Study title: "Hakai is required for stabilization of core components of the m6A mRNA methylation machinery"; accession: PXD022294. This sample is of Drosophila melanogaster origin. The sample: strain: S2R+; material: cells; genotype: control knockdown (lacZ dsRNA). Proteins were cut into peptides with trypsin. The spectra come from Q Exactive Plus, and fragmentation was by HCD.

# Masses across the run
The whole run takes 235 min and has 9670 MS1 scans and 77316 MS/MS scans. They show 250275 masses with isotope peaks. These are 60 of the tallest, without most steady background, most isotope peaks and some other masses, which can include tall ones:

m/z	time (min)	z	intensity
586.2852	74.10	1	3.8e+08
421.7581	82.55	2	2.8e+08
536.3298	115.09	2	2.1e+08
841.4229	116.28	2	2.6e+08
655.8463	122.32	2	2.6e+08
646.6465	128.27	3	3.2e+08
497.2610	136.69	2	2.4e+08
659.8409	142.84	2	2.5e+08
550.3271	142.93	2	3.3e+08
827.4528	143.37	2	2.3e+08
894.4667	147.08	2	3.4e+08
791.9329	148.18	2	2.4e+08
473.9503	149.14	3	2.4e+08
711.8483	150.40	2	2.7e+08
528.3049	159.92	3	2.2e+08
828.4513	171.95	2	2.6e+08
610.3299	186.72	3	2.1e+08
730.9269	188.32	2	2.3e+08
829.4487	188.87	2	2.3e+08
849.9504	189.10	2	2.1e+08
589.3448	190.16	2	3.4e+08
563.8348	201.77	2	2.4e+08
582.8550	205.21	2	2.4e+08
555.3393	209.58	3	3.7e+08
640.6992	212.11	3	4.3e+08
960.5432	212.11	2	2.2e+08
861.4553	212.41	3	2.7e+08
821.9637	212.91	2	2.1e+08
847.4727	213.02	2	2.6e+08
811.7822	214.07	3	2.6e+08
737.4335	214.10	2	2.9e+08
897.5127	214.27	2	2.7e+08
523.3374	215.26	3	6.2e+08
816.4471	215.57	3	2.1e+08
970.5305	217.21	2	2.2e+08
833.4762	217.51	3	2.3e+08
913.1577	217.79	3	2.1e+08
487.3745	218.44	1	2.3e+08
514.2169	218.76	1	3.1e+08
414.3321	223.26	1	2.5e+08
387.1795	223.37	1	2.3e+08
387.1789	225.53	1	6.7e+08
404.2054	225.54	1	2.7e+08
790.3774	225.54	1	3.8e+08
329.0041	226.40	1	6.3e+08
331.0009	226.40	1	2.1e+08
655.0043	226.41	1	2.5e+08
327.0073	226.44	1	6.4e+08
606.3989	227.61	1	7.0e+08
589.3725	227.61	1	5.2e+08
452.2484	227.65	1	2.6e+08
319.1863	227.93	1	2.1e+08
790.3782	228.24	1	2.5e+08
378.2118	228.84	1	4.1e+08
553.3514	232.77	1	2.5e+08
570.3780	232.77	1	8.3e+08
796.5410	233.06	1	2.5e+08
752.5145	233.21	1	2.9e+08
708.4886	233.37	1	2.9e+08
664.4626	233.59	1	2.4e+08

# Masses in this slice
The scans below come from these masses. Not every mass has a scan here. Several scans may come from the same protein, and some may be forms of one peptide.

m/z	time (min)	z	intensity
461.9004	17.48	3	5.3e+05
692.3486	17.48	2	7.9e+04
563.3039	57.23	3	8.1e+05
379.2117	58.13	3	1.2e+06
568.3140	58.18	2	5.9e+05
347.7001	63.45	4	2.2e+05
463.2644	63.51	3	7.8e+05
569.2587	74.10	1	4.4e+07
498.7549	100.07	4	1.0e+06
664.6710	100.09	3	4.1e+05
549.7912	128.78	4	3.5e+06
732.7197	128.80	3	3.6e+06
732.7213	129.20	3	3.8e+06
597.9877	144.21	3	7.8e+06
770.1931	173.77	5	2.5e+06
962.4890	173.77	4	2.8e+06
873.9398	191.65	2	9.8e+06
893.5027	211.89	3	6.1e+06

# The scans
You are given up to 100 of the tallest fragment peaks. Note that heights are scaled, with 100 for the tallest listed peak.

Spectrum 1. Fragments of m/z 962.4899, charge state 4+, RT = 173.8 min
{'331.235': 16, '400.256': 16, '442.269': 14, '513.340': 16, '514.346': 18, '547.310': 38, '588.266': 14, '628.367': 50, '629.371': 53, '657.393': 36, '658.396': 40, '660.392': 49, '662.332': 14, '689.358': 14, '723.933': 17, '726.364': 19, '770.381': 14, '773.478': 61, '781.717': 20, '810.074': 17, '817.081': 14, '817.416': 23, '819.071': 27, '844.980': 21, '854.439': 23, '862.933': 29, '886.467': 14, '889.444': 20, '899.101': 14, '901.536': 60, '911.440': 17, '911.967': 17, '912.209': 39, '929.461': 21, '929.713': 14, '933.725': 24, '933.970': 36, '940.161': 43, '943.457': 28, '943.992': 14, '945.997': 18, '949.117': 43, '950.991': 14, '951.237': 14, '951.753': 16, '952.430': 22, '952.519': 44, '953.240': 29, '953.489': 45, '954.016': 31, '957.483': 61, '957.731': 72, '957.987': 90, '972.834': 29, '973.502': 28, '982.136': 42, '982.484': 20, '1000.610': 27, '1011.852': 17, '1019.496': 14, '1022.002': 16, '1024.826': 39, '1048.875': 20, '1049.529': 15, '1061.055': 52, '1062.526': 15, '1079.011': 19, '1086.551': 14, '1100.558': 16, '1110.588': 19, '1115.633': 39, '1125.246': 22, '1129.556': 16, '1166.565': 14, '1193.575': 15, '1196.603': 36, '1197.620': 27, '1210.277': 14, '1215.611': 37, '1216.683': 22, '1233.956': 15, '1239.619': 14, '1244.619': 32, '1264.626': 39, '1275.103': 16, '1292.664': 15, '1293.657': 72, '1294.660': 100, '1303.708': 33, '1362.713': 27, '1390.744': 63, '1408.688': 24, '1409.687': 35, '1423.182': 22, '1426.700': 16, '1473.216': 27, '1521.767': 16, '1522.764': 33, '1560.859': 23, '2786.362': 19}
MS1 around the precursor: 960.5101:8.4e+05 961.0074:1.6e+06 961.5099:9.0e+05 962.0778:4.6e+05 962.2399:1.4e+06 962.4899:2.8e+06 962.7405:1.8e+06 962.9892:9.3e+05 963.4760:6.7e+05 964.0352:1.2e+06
Match: LSGSQDLLDHKEQSSVSETDKGISSTDVQLLSEALK via the M+2 peak [secure, 99%]
Source protein: Mitochondrial proton/calcium exchanger protein (Letm1, P91927)
Peaks accounted for: 957.987 precursor-17(4+) M+1; 957.731 precursor-17(4+); 1390.744 y13; 957.483 precursor-18(4+); 773.478 y7; 901.536 y8; 1061.055 y20(2+); 660.392 y6; 949.117 b27(3+); 982.136 b28(3+); 1024.826 b29(3+); 1115.633 y10; 547.310 y5; 1215.611 y34(3+); 1196.603 y33(3+); 933.970 y35(4+) M+1; 1303.708 y12; 1244.619 y35(3+); 972.834 y27(3+); 862.933 b16(2+); 1197.620 y23(2+); 1000.610 y9; 819.071 b23(3+); 933.725 y35(4+); 1560.859 y15; 1216.683 y11; 1423.182 b27(2+); 929.461 b9; 844.980 y16(2+); 1048.875 y29(3+); 1110.588 y21(2+); 726.364 b13(2+); 1079.011 b20(2+); 911.967 y34(4+); 911.440 b9-18; 331.235 y3; 1062.526 b30(3+); 662.332 b12(2+); 1086.551 y30(3+); 442.269 y4-18; 588.266 b6

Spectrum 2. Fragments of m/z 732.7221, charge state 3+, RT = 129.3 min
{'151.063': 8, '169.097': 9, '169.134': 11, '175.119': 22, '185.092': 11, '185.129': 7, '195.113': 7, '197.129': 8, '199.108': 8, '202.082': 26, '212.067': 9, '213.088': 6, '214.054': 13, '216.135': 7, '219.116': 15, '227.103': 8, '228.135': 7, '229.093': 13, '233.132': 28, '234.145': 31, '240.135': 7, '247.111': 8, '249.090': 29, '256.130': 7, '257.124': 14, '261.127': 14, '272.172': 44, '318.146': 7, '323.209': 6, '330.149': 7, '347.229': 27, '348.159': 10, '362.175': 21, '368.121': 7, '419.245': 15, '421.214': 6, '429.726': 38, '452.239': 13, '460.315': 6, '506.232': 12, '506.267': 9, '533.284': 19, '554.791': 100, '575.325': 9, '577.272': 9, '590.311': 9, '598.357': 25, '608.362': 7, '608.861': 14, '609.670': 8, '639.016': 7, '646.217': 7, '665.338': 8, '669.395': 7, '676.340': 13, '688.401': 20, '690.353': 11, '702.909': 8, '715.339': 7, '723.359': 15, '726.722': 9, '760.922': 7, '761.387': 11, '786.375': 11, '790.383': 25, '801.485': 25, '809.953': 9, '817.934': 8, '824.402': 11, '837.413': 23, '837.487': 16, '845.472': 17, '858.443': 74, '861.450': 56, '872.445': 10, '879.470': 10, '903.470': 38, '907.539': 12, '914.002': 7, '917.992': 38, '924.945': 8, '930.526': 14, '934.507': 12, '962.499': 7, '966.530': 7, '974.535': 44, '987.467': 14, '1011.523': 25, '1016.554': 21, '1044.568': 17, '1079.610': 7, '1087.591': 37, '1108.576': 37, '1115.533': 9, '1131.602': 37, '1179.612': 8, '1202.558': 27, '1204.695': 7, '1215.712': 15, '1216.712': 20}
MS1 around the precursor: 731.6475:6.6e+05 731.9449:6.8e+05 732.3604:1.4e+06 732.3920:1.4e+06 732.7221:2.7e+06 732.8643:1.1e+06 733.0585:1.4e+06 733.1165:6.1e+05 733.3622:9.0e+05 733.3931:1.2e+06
Match: TM(ox)LISDDSITTDKLKETIR [probable, 90%]
Source protein: Mitochondrial proton/calcium exchanger protein (Letm1, P91927)
Peaks accounted for: 861.450 y15(2+); 974.535 y17(2+); 917.992 y16(2+); 249.090 b2; 1011.523 b18(2+); 175.119 y1; 362.175 b3; 185.092 b2-64; 726.722 precursor-18(3+); 702.909 y12(2+); 817.934 y14(2+); 1204.695 y10
Likely co-fragmented peptide: SGGMSNELNNIISK (2+), giving 202.082 b3; 234.145 y2; 347.229 y3; 460.315 y4; 688.401 y6; 801.485 y7; 930.526 y8; 1044.568 y9; 1131.602 y10

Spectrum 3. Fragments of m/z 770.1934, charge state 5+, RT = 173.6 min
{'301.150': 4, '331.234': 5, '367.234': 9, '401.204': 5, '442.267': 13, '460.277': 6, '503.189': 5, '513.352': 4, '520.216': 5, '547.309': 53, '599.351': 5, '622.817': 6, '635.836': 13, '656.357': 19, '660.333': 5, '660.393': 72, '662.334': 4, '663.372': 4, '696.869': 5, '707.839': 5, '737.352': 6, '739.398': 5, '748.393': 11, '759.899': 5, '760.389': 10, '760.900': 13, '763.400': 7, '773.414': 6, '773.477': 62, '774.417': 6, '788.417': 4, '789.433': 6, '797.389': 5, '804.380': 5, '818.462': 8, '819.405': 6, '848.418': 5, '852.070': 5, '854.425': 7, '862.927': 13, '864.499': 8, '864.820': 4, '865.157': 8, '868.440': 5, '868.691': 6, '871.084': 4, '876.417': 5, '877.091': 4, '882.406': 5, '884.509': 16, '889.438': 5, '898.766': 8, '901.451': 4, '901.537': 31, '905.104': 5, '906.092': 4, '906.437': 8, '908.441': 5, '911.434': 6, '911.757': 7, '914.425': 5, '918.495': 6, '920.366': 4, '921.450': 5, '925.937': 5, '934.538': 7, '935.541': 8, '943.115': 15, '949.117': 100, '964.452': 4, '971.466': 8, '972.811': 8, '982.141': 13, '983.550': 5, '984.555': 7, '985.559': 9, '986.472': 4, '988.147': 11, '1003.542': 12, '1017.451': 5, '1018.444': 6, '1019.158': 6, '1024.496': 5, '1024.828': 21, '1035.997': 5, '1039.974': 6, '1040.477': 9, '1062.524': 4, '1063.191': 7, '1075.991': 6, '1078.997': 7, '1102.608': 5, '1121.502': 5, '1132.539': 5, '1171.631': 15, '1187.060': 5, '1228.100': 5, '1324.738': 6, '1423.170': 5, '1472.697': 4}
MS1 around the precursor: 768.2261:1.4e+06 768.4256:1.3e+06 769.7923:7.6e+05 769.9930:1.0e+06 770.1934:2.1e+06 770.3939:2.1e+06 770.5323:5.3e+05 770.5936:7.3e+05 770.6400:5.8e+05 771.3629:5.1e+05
Match: LSGSQDLLDHKEQSSVSETDKGISSTDVQLLSEALK via the M+2 peak [probable, 90%]
Source protein: Mitochondrial proton/calcium exchanger protein (Letm1, P91927)
Peaks accounted for: 949.117 b27(3+); 660.393 y6; 773.477 y7; 547.309 y5; 901.537 y8; 1024.828 b29(3+); 884.509 y8-17; 862.927 b16(2+); 442.267 y4-18; 982.141 b28(3+); 906.437 b17(2+); 1078.997 b20(2+); 460.277 y4; 401.204 internal-LSEA; 1423.170 b27(2+); 804.380 b15-18(2+); 331.234 y3; 1228.100 b23(2+); 301.150 internal-DKG; 1062.524 b30(3+); 662.334 b12(2+); 1472.697 b28(2+); 877.091 b25(3+)

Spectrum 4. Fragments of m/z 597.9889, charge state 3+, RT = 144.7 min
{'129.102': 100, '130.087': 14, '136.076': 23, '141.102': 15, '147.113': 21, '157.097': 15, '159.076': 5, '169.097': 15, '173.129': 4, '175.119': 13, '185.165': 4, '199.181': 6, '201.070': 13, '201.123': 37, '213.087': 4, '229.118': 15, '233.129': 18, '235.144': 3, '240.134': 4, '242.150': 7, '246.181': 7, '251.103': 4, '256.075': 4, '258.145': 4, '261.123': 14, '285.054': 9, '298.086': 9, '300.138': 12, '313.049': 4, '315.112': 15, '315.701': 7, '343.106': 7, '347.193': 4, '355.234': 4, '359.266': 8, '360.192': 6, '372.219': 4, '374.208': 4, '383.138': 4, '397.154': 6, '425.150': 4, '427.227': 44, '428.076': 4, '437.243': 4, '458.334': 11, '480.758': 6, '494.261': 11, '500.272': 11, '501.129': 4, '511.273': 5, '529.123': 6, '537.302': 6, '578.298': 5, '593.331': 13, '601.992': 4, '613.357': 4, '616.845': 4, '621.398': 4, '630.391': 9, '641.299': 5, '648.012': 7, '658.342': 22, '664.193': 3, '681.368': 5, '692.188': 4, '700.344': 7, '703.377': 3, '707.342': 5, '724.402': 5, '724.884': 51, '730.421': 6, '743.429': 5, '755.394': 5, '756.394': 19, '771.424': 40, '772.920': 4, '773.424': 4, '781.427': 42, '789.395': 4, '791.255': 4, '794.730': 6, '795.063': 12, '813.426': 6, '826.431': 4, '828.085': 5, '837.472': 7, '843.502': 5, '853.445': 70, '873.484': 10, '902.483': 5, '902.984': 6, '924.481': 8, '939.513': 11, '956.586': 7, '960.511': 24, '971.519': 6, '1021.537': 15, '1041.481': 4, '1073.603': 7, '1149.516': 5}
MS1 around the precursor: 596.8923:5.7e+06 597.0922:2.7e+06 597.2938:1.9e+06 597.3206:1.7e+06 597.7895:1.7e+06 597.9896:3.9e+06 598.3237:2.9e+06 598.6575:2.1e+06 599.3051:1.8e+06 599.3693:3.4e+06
Match: SAIKEEIPAPYVFAEK [secure, 99%]
Source protein: Mitochondrial proton/calcium exchanger protein (Letm1, P91927)
Peaks accounted for: 129.102 y1-18; 853.445 y7; 427.227 y7(2+); 771.424 b7; 136.076 imm. Y; 658.342 b6; 147.113 y1; 756.394 y6; 1021.537 y9; 130.087 y1-17; 593.331 y5; 500.272 internal-IKEE; 939.513 b9; 494.261 y4; 924.481 y8; 360.192 internal-PYV; 159.076 b2; 511.273 y9(2+); 578.298 internal-PYVFA; 707.342 internal-PYVFAE; 743.429 a7; 347.193 y3; 258.145 y2-18
Likely co-fragmented peptide: GVNC(nem)VDYYHGGDKPYLISGADDRLVK (5+), giving 157.097 b2; 246.181 y2; 359.266 y3; 630.391 y5; 873.484 y8; 960.511 y9; 1073.603 y10

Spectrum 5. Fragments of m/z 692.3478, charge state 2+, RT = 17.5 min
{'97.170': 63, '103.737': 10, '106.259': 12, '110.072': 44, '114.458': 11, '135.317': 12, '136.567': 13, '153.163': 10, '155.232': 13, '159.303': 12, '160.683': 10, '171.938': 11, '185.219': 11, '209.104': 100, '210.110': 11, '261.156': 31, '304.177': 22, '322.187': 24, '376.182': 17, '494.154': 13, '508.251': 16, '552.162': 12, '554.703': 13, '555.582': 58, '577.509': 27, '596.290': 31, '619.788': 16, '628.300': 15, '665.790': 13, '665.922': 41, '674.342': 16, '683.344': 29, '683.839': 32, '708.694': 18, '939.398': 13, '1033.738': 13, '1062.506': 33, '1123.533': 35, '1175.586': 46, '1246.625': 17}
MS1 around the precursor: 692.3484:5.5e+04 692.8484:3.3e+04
Match: HAIGESEGKVDNK [secure, 99%]
Source protein: Mitochondrial proton/calcium exchanger protein (Letm1, P91927)
Peaks accounted for: 209.104 b2; 1175.586 y11; 110.072 imm. H; 1123.533 b11; 1062.506 y10; 683.839 precursor-17(2+); 261.156 y2; 683.344 precursor-18(2+); 322.187 b3; 304.177 b3-18; 376.182 y3; 1246.625 y12; 508.251 b5

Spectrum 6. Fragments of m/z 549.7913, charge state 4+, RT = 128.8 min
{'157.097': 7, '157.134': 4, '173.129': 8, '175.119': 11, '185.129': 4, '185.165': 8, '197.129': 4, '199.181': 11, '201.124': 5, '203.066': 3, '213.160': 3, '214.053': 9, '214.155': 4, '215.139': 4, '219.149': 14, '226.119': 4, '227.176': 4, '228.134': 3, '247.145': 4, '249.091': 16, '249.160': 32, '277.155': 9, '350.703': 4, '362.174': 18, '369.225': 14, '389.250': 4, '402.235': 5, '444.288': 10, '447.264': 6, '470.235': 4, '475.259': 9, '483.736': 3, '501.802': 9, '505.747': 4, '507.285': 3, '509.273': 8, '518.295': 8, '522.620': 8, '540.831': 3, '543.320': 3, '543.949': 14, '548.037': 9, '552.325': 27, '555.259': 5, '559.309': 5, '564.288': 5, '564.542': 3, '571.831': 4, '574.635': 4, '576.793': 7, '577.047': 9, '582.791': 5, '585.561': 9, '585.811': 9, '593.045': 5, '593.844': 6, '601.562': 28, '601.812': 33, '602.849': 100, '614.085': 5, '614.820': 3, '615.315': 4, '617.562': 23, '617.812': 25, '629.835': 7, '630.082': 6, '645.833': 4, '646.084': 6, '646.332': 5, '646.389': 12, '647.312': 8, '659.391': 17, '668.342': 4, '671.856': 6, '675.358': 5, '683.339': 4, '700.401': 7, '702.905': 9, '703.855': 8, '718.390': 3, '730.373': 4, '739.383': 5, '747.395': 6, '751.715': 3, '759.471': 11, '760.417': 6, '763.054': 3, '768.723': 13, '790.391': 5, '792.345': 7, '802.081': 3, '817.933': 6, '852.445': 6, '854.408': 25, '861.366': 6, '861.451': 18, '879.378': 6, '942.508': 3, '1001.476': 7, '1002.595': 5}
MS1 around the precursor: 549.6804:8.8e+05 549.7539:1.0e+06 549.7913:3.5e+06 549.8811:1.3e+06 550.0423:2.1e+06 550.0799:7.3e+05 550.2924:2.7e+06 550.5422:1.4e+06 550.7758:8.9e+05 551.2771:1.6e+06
Same neutral mass as scan 2, in a different charge state. Shared peaks include scan 2's b2, b3, y1, y12(2+), y14(2+) and y15(2+).
Match: TM(ox)LISDDSITTDKLKETIR [secure, 99%]
Source protein: Mitochondrial proton/calcium exchanger protein (Letm1, P91927)
Peaks accounted for: 602.849 y10(2+); 552.325 y9(2+); 861.451 y15(2+); 362.174 b3; 659.391 y11(2+); 249.091 b2; 646.389 y5; 175.119 y1; 759.471 y6; 444.288 y7(2+); 501.802 y8(2+); 702.905 y12(2+); 475.259 b4; 518.295 y4; 792.345 b7; 817.933 y14(2+); 879.378 b8; 447.264 a4; 861.366 b8-18; 760.417 y13(2+); 852.445 y15-18(2+); 593.844 y10-18(2+); 1002.595 y8; 402.235 y10(3+); 574.635 y15(3+); 389.250 y3; 507.285 y13(3+); 543.320 y9-18(2+)

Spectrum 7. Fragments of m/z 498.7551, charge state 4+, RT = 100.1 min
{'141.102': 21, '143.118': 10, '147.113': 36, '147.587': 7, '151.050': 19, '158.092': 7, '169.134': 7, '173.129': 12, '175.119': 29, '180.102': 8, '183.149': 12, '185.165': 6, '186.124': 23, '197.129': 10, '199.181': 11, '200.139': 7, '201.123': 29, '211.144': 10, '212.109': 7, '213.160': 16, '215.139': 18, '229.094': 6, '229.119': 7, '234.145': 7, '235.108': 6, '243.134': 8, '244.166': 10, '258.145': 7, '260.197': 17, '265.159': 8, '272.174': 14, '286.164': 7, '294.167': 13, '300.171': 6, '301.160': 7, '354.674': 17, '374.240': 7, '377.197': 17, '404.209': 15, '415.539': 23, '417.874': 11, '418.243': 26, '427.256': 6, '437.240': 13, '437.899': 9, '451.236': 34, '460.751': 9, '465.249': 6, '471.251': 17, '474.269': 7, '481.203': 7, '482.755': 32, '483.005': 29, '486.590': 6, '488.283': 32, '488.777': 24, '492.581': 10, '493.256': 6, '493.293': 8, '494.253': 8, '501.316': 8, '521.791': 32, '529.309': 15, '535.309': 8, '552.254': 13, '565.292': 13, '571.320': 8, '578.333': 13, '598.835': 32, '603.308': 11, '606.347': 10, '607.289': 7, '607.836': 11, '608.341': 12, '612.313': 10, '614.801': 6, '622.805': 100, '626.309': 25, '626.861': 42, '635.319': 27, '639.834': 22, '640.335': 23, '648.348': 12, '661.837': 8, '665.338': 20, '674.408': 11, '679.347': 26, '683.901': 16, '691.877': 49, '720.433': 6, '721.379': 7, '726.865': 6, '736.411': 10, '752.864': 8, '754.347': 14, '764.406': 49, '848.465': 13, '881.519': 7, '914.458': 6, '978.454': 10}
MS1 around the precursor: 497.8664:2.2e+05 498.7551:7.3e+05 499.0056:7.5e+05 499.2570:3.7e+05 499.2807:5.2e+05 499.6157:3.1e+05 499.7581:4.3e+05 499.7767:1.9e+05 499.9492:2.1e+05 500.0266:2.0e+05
Match: RHEEIVHIDDLM(ox)NNIK [secure, 99%]
Source protein: Mitochondrial proton/calcium exchanger protein (Letm1, P91927)
Peaks accounted for: 622.805 b10(2+); 764.406 b6; 147.113 y1; 451.236 b7(2+); 482.755 precursor-64(4+); 488.283 y4; 483.005 precursor-64(4+) M+1; 635.319 y5; 679.347 b11(2+); 415.539 b10(3+); 665.338 b5; 377.197 b9(3+); 260.197 y2; 552.254 b4; 565.292 b9(2+); 294.167 b2; 736.411 a6; 978.454 y8; 571.320 y5-64; 494.253 precursor-18(4+); 752.864 b12(2+); 212.109 b3(2+); 147.587 b2(2+); 481.203 internal-HIDD; 374.240 y3; 301.160 b7(3+); 614.801 y10(2+); 914.458 y8-64; 465.249 internal-VHID

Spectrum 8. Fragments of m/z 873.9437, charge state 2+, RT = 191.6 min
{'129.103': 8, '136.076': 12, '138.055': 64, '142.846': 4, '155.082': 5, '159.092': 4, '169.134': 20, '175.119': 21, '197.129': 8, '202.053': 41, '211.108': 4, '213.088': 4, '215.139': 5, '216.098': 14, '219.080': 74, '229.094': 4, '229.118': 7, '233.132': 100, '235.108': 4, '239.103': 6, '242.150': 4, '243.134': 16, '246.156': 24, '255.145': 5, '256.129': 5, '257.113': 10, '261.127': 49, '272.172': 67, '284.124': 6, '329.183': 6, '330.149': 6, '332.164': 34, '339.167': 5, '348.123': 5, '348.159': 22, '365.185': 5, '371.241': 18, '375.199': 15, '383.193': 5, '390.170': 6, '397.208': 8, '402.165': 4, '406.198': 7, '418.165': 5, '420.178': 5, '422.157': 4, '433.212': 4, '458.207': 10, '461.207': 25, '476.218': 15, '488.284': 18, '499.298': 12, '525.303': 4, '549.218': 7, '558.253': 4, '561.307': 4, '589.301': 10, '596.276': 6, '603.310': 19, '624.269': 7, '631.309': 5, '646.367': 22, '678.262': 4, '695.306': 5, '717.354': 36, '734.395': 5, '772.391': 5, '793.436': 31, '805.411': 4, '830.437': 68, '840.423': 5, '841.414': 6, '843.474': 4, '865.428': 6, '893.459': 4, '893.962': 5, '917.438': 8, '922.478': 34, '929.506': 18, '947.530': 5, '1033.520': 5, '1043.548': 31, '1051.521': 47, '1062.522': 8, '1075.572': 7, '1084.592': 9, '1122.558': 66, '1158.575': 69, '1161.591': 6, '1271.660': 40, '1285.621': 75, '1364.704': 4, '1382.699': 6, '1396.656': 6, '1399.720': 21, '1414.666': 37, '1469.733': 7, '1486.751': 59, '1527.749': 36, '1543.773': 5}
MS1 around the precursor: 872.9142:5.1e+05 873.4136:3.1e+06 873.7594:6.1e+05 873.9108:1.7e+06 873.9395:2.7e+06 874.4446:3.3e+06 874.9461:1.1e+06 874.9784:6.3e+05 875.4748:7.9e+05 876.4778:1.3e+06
Match: M(ox)ISQLDNVLNDLEAR [probable, 90%]
Source protein: Mitochondrial proton/calcium exchanger protein (Letm1, P91927)
Peaks accounted for: 233.132 a2; 1158.575 y10; 830.437 y7; 1486.751 y13; 261.127 b2; 1271.660 y11; 717.354 y6; 1043.548 y9; 246.156 y2; 348.159 b3; 175.119 y1; 1399.720 y12; 603.310 y5; 488.284 y4; 929.506 y8; 375.199 y3; 476.218 b4; 458.207 b4-18; 589.301 b5; 917.438 b8; 197.129 b2-64; 1469.733 y13-17; 330.149 b3-18; 1382.699 y12-17; 329.183 internal-ISQ; 865.428 precursor-17(2+); 561.307 a5; 525.303 b5-64
Likely co-fragmented peptide: AM(ox)LEYAEEFFQVPR (2+), giving 219.080 b2; 272.172 y2; 332.164 b3; 371.241 y3; 461.207 b4; 499.298 y4; 624.269 b5; 646.367 y5; 695.306 b6; 793.436 y6; 922.478 y7; 1051.521 y8; 1122.558 y9; 1285.621 y10; 1414.666 y11; 1527.749 y12

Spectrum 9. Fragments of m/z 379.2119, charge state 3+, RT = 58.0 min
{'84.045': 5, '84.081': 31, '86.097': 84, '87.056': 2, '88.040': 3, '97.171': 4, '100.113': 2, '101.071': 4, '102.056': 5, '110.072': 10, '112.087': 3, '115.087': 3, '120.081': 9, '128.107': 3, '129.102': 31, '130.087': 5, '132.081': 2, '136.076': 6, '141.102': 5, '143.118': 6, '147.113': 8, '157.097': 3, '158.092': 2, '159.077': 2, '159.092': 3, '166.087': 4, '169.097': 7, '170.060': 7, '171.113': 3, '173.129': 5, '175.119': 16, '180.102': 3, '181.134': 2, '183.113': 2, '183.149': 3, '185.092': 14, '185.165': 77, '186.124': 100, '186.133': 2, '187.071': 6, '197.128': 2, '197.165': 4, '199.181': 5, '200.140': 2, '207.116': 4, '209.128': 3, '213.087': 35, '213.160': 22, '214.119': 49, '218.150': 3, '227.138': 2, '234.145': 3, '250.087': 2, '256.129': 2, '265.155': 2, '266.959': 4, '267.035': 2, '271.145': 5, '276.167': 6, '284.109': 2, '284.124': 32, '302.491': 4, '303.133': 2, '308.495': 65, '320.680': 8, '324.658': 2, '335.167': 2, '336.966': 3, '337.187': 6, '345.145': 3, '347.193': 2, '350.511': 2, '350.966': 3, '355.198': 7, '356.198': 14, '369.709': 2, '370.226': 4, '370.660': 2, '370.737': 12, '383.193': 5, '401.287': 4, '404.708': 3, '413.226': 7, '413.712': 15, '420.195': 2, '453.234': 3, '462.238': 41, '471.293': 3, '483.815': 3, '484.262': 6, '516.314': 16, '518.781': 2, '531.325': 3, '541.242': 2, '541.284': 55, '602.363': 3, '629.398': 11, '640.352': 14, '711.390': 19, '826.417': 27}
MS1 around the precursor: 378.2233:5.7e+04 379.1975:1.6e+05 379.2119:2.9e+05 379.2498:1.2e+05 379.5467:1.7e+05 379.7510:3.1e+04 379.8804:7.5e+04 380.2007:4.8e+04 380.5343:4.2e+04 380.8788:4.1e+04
Match: VLPDAVGAHTR [secure, 99%]
Source protein: Mitochondrial proton/calcium exchanger protein (Letm1, P91927)
Peaks accounted for: 86.097 imm. L/I; 185.165 a2; 308.495 y9(3+); 541.284 y5; 462.238 y9(2+); 213.087 internal-PD; 284.124 internal-PDA; 129.102 internal-VG-28; 826.417 y8; 213.160 b2; 711.390 y7; 175.119 y1; 413.712 y8(2+); 185.092 internal-PD-28; 640.352 y6; 356.198 y7(2+); 110.072 imm. H; 320.680 y6(2+); 413.226 y3; 187.071 internal-DA; 143.118 internal-AV-28; 484.262 y4; 276.167 y2; 383.193 internal-PDAV; 271.145 y5(2+); 207.116 y3(2+); 453.234 y9-18(2+); 404.708 y8-18(2+); 112.087 imm. R-17; 88.040 imm. D; 171.113 internal-AV; 157.097 internal-VG; 158.092 y1-17; 159.077 internal-DA-28; 347.193 y7-18(2+); 518.781 y10(2+)

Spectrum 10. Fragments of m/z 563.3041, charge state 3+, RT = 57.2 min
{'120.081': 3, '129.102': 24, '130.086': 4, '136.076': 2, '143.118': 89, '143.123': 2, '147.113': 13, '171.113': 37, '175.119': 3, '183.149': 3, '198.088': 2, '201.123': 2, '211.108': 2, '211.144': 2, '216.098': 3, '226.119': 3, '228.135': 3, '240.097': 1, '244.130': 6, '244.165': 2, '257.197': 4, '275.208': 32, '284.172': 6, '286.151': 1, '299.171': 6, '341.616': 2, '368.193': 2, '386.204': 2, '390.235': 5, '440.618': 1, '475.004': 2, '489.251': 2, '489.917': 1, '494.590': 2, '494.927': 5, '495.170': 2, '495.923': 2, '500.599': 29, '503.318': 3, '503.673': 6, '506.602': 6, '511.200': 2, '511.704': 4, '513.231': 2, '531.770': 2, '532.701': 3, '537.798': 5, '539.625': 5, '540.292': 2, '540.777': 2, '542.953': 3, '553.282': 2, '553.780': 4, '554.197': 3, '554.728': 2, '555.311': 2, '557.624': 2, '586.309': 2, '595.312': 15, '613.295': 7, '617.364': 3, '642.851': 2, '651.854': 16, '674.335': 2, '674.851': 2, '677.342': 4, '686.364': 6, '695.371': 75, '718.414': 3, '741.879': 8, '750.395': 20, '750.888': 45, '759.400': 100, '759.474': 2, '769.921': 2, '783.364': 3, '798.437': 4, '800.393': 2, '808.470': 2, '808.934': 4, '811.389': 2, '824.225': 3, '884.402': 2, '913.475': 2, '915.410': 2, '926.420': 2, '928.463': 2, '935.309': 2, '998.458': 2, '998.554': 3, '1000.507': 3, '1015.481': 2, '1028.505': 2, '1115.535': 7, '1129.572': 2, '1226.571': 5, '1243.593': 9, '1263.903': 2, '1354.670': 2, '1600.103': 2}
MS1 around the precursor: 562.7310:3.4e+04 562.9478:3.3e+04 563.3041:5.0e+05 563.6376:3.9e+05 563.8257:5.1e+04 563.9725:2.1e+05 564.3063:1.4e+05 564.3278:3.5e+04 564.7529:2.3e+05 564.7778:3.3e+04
Match: AVQSIDREATNIDKK [secure, 99%]
Source protein: Mitochondrial proton/calcium exchanger protein (Letm1, P91927)
Peaks accounted for: 759.400 y13(2+); 143.118 a2; 695.371 y12(2+); 750.888 y13-17(2+); 171.113 b2; 275.208 y2; 129.102 y1-18; 750.395 y13-18(2+); 651.854 y11(2+); 595.312 y10(2+); 147.113 y1; 299.171 b3; 244.130 internal-DK; 506.602 y13(3+); 686.364 y12-18(2+); 539.625 y14(3+); 390.235 y3; 537.798 y9(2+); 130.086 y1-17; 808.934 y14(2+); 257.197 y2-18; 216.098 internal-QS; 228.135 internal-VQ; 617.364 y5; 718.414 y6; 503.318 y4; 201.123 internal-SI; 368.193 b4-18; 586.309 y10-18(2+); 386.204 b4; 198.088 internal-QS-18; 642.851 y11-18(2+); 557.624 precursor-17(3+); 286.151 internal-RE

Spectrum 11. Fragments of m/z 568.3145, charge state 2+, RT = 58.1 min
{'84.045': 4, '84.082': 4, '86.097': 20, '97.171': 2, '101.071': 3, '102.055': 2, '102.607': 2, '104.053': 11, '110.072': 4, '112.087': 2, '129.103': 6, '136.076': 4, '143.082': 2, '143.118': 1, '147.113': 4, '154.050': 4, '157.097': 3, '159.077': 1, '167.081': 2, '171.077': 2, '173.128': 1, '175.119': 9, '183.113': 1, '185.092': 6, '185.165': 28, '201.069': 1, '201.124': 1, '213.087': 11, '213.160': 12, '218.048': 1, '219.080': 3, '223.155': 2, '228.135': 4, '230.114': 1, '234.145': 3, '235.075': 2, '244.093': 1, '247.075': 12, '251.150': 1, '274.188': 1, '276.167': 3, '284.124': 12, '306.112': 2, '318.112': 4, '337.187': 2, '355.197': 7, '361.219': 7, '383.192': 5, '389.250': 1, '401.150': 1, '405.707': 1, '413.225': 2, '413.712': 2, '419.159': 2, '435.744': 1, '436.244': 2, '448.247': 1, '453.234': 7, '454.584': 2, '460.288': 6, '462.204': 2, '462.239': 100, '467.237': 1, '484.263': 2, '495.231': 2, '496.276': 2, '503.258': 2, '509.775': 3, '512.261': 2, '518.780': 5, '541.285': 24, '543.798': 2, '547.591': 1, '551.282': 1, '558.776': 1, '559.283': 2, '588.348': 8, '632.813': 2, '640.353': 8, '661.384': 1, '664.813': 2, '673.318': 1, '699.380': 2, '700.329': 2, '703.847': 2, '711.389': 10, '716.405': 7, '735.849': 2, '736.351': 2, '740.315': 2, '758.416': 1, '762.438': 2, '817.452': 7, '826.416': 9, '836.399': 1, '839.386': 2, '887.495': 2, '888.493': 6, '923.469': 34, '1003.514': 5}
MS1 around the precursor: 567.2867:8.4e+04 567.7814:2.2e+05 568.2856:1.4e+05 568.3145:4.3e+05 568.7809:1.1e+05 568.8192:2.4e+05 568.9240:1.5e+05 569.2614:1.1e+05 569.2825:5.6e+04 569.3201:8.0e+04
Same neutral mass as scan 9, at another charge and at about the same time. The peaks in common include scan 9's y4, y5, y6, y7, y8, y8(2+), y9(2+) and y10(2+).
Match: VLPDAVGAHTR [secure, 99%]
Source protein: Mitochondrial proton/calcium exchanger protein (Letm1, P91927)
Peaks accounted for: 462.239 y9(2+); 923.469 y9; 185.165 a2; 541.285 y5; 86.097 imm. L/I; 284.124 internal-PDA; 213.160 b2; 213.087 internal-PD; 711.389 y7; 826.416 y8; 175.119 y1; 640.353 y6; 453.234 y9-18(2+); 185.092 internal-PD-28; 129.103 internal-VG-28; 383.192 internal-PDAV; 518.780 y10(2+); 110.072 imm. H; 228.135 internal-AVG; 509.775 y10-18(2+); 276.167 y2; 157.097 internal-VG; 484.263 y4; 413.225 y3; 413.712 y8(2+); 112.087 imm. R-17; 496.276 b5; 467.237 y4-17
Likely co-fragmented peptide: MDATQQVSVR (2+), giving 247.075 b2; 274.188 y2; 318.112 b3; 361.219 y3; 419.159 b4; 460.288 y4; 588.348 y5; 716.405 y6; 817.452 y7; 888.493 y8; 1003.514 y9

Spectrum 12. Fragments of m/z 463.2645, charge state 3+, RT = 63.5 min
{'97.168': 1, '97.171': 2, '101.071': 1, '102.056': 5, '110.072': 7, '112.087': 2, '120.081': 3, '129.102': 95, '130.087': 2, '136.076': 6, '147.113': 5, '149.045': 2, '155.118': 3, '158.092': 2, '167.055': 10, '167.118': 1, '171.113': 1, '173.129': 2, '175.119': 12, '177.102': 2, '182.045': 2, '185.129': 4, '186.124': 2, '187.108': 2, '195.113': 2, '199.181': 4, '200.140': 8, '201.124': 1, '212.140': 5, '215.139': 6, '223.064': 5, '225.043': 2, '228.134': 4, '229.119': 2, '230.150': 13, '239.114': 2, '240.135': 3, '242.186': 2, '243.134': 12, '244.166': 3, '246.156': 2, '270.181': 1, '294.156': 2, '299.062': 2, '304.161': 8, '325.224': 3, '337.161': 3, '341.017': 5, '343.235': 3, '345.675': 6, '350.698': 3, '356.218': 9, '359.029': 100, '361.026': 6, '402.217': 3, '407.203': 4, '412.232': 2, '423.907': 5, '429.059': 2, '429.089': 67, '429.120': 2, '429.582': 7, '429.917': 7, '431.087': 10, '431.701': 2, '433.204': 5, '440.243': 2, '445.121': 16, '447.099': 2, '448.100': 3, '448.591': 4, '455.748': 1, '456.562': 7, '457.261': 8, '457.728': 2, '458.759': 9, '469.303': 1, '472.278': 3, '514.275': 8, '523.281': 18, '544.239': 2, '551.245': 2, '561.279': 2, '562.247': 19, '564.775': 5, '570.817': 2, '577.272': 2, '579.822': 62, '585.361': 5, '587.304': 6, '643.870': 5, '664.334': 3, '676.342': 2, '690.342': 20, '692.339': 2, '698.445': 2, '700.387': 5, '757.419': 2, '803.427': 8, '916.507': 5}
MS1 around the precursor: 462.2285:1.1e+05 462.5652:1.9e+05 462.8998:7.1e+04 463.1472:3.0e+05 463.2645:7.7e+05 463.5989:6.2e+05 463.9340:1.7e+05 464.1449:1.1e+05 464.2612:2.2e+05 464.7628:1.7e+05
Match: TKIEIIKEEER [secure, 99%]
Source protein: Mitochondrial proton/calcium exchanger protein (Letm1, P91927)
Peaks accounted for: 579.822 y9(2+); 690.342 y5; 562.247 y4; 523.281 y8(2+); 230.150 b2; 175.119 y1; 356.218 internal-IEI; 458.759 y7(2+); 304.161 y2; 457.261 precursor-18(3+); 803.427 y6; 514.275 y8-18(2+); 429.917 y10(3+) M+1; 429.582 y10(3+); 345.675 y5(2+); 916.507 y7; 643.870 y10(2+); 433.204 y3; 212.140 b2-18; 102.056 imm. E; 585.361 b5; 343.235 b3; 325.224 b3-18; 402.217 y6(2+); 337.161 y5-17(2+); 472.278 b4; 698.445 b6; 570.817 y9-18(2+); 112.087 imm. R-17; 158.092 y1-17; 544.239 y4-18; 469.303 internal-IEII

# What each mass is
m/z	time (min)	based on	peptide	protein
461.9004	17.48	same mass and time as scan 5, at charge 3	HAIGESEGKVDNK	Letm1
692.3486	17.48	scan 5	HAIGESEGKVDNK	Letm1
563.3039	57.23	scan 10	AVQSIDREATNIDKK	Letm1
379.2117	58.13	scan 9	VLPDAVGAHTR	Letm1
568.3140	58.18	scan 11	VLPDAVGAHTR	Letm1
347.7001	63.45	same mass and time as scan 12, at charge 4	TKIEIIKEEER	Letm1
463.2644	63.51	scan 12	TKIEIIKEEER	Letm1
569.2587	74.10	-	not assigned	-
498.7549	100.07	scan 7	RHEEIVHIDDLM(ox)NNIK	Letm1
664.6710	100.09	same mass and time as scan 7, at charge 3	RHEEIVHIDDLM(ox)NNIK	Letm1
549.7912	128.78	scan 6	TM(ox)LISDDSITTDKLKETIR	Letm1
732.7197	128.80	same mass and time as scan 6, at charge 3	TM(ox)LISDDSITTDKLKETIR	Letm1
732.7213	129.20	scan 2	TM(ox)LISDDSITTDKLKETIR	Letm1
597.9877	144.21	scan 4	SAIKEEIPAPYVFAEK	Letm1
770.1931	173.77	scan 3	LSGSQDLLDHKEQSSVSETDKGISSTDVQLLSEALK via the M+2 peak	Letm1
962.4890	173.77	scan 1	LSGSQDLLDHKEQSSVSETDKGISSTDVQLLSEALK via the M+2 peak	Letm1
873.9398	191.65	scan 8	M(ox)ISQLDNVLNDLEAR	Letm1
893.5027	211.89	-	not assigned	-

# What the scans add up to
- Scans 1, 2, 3, 4, 5, 6, 7, 8, 9, 10, 11 and 12: 9 peptides of Mitochondrial proton/calcium exchanger protein (Letm1, P91927). These scans cover residues 448-501, 519-570, 629-643, 715-729 and 746-761 of its 1013 residues.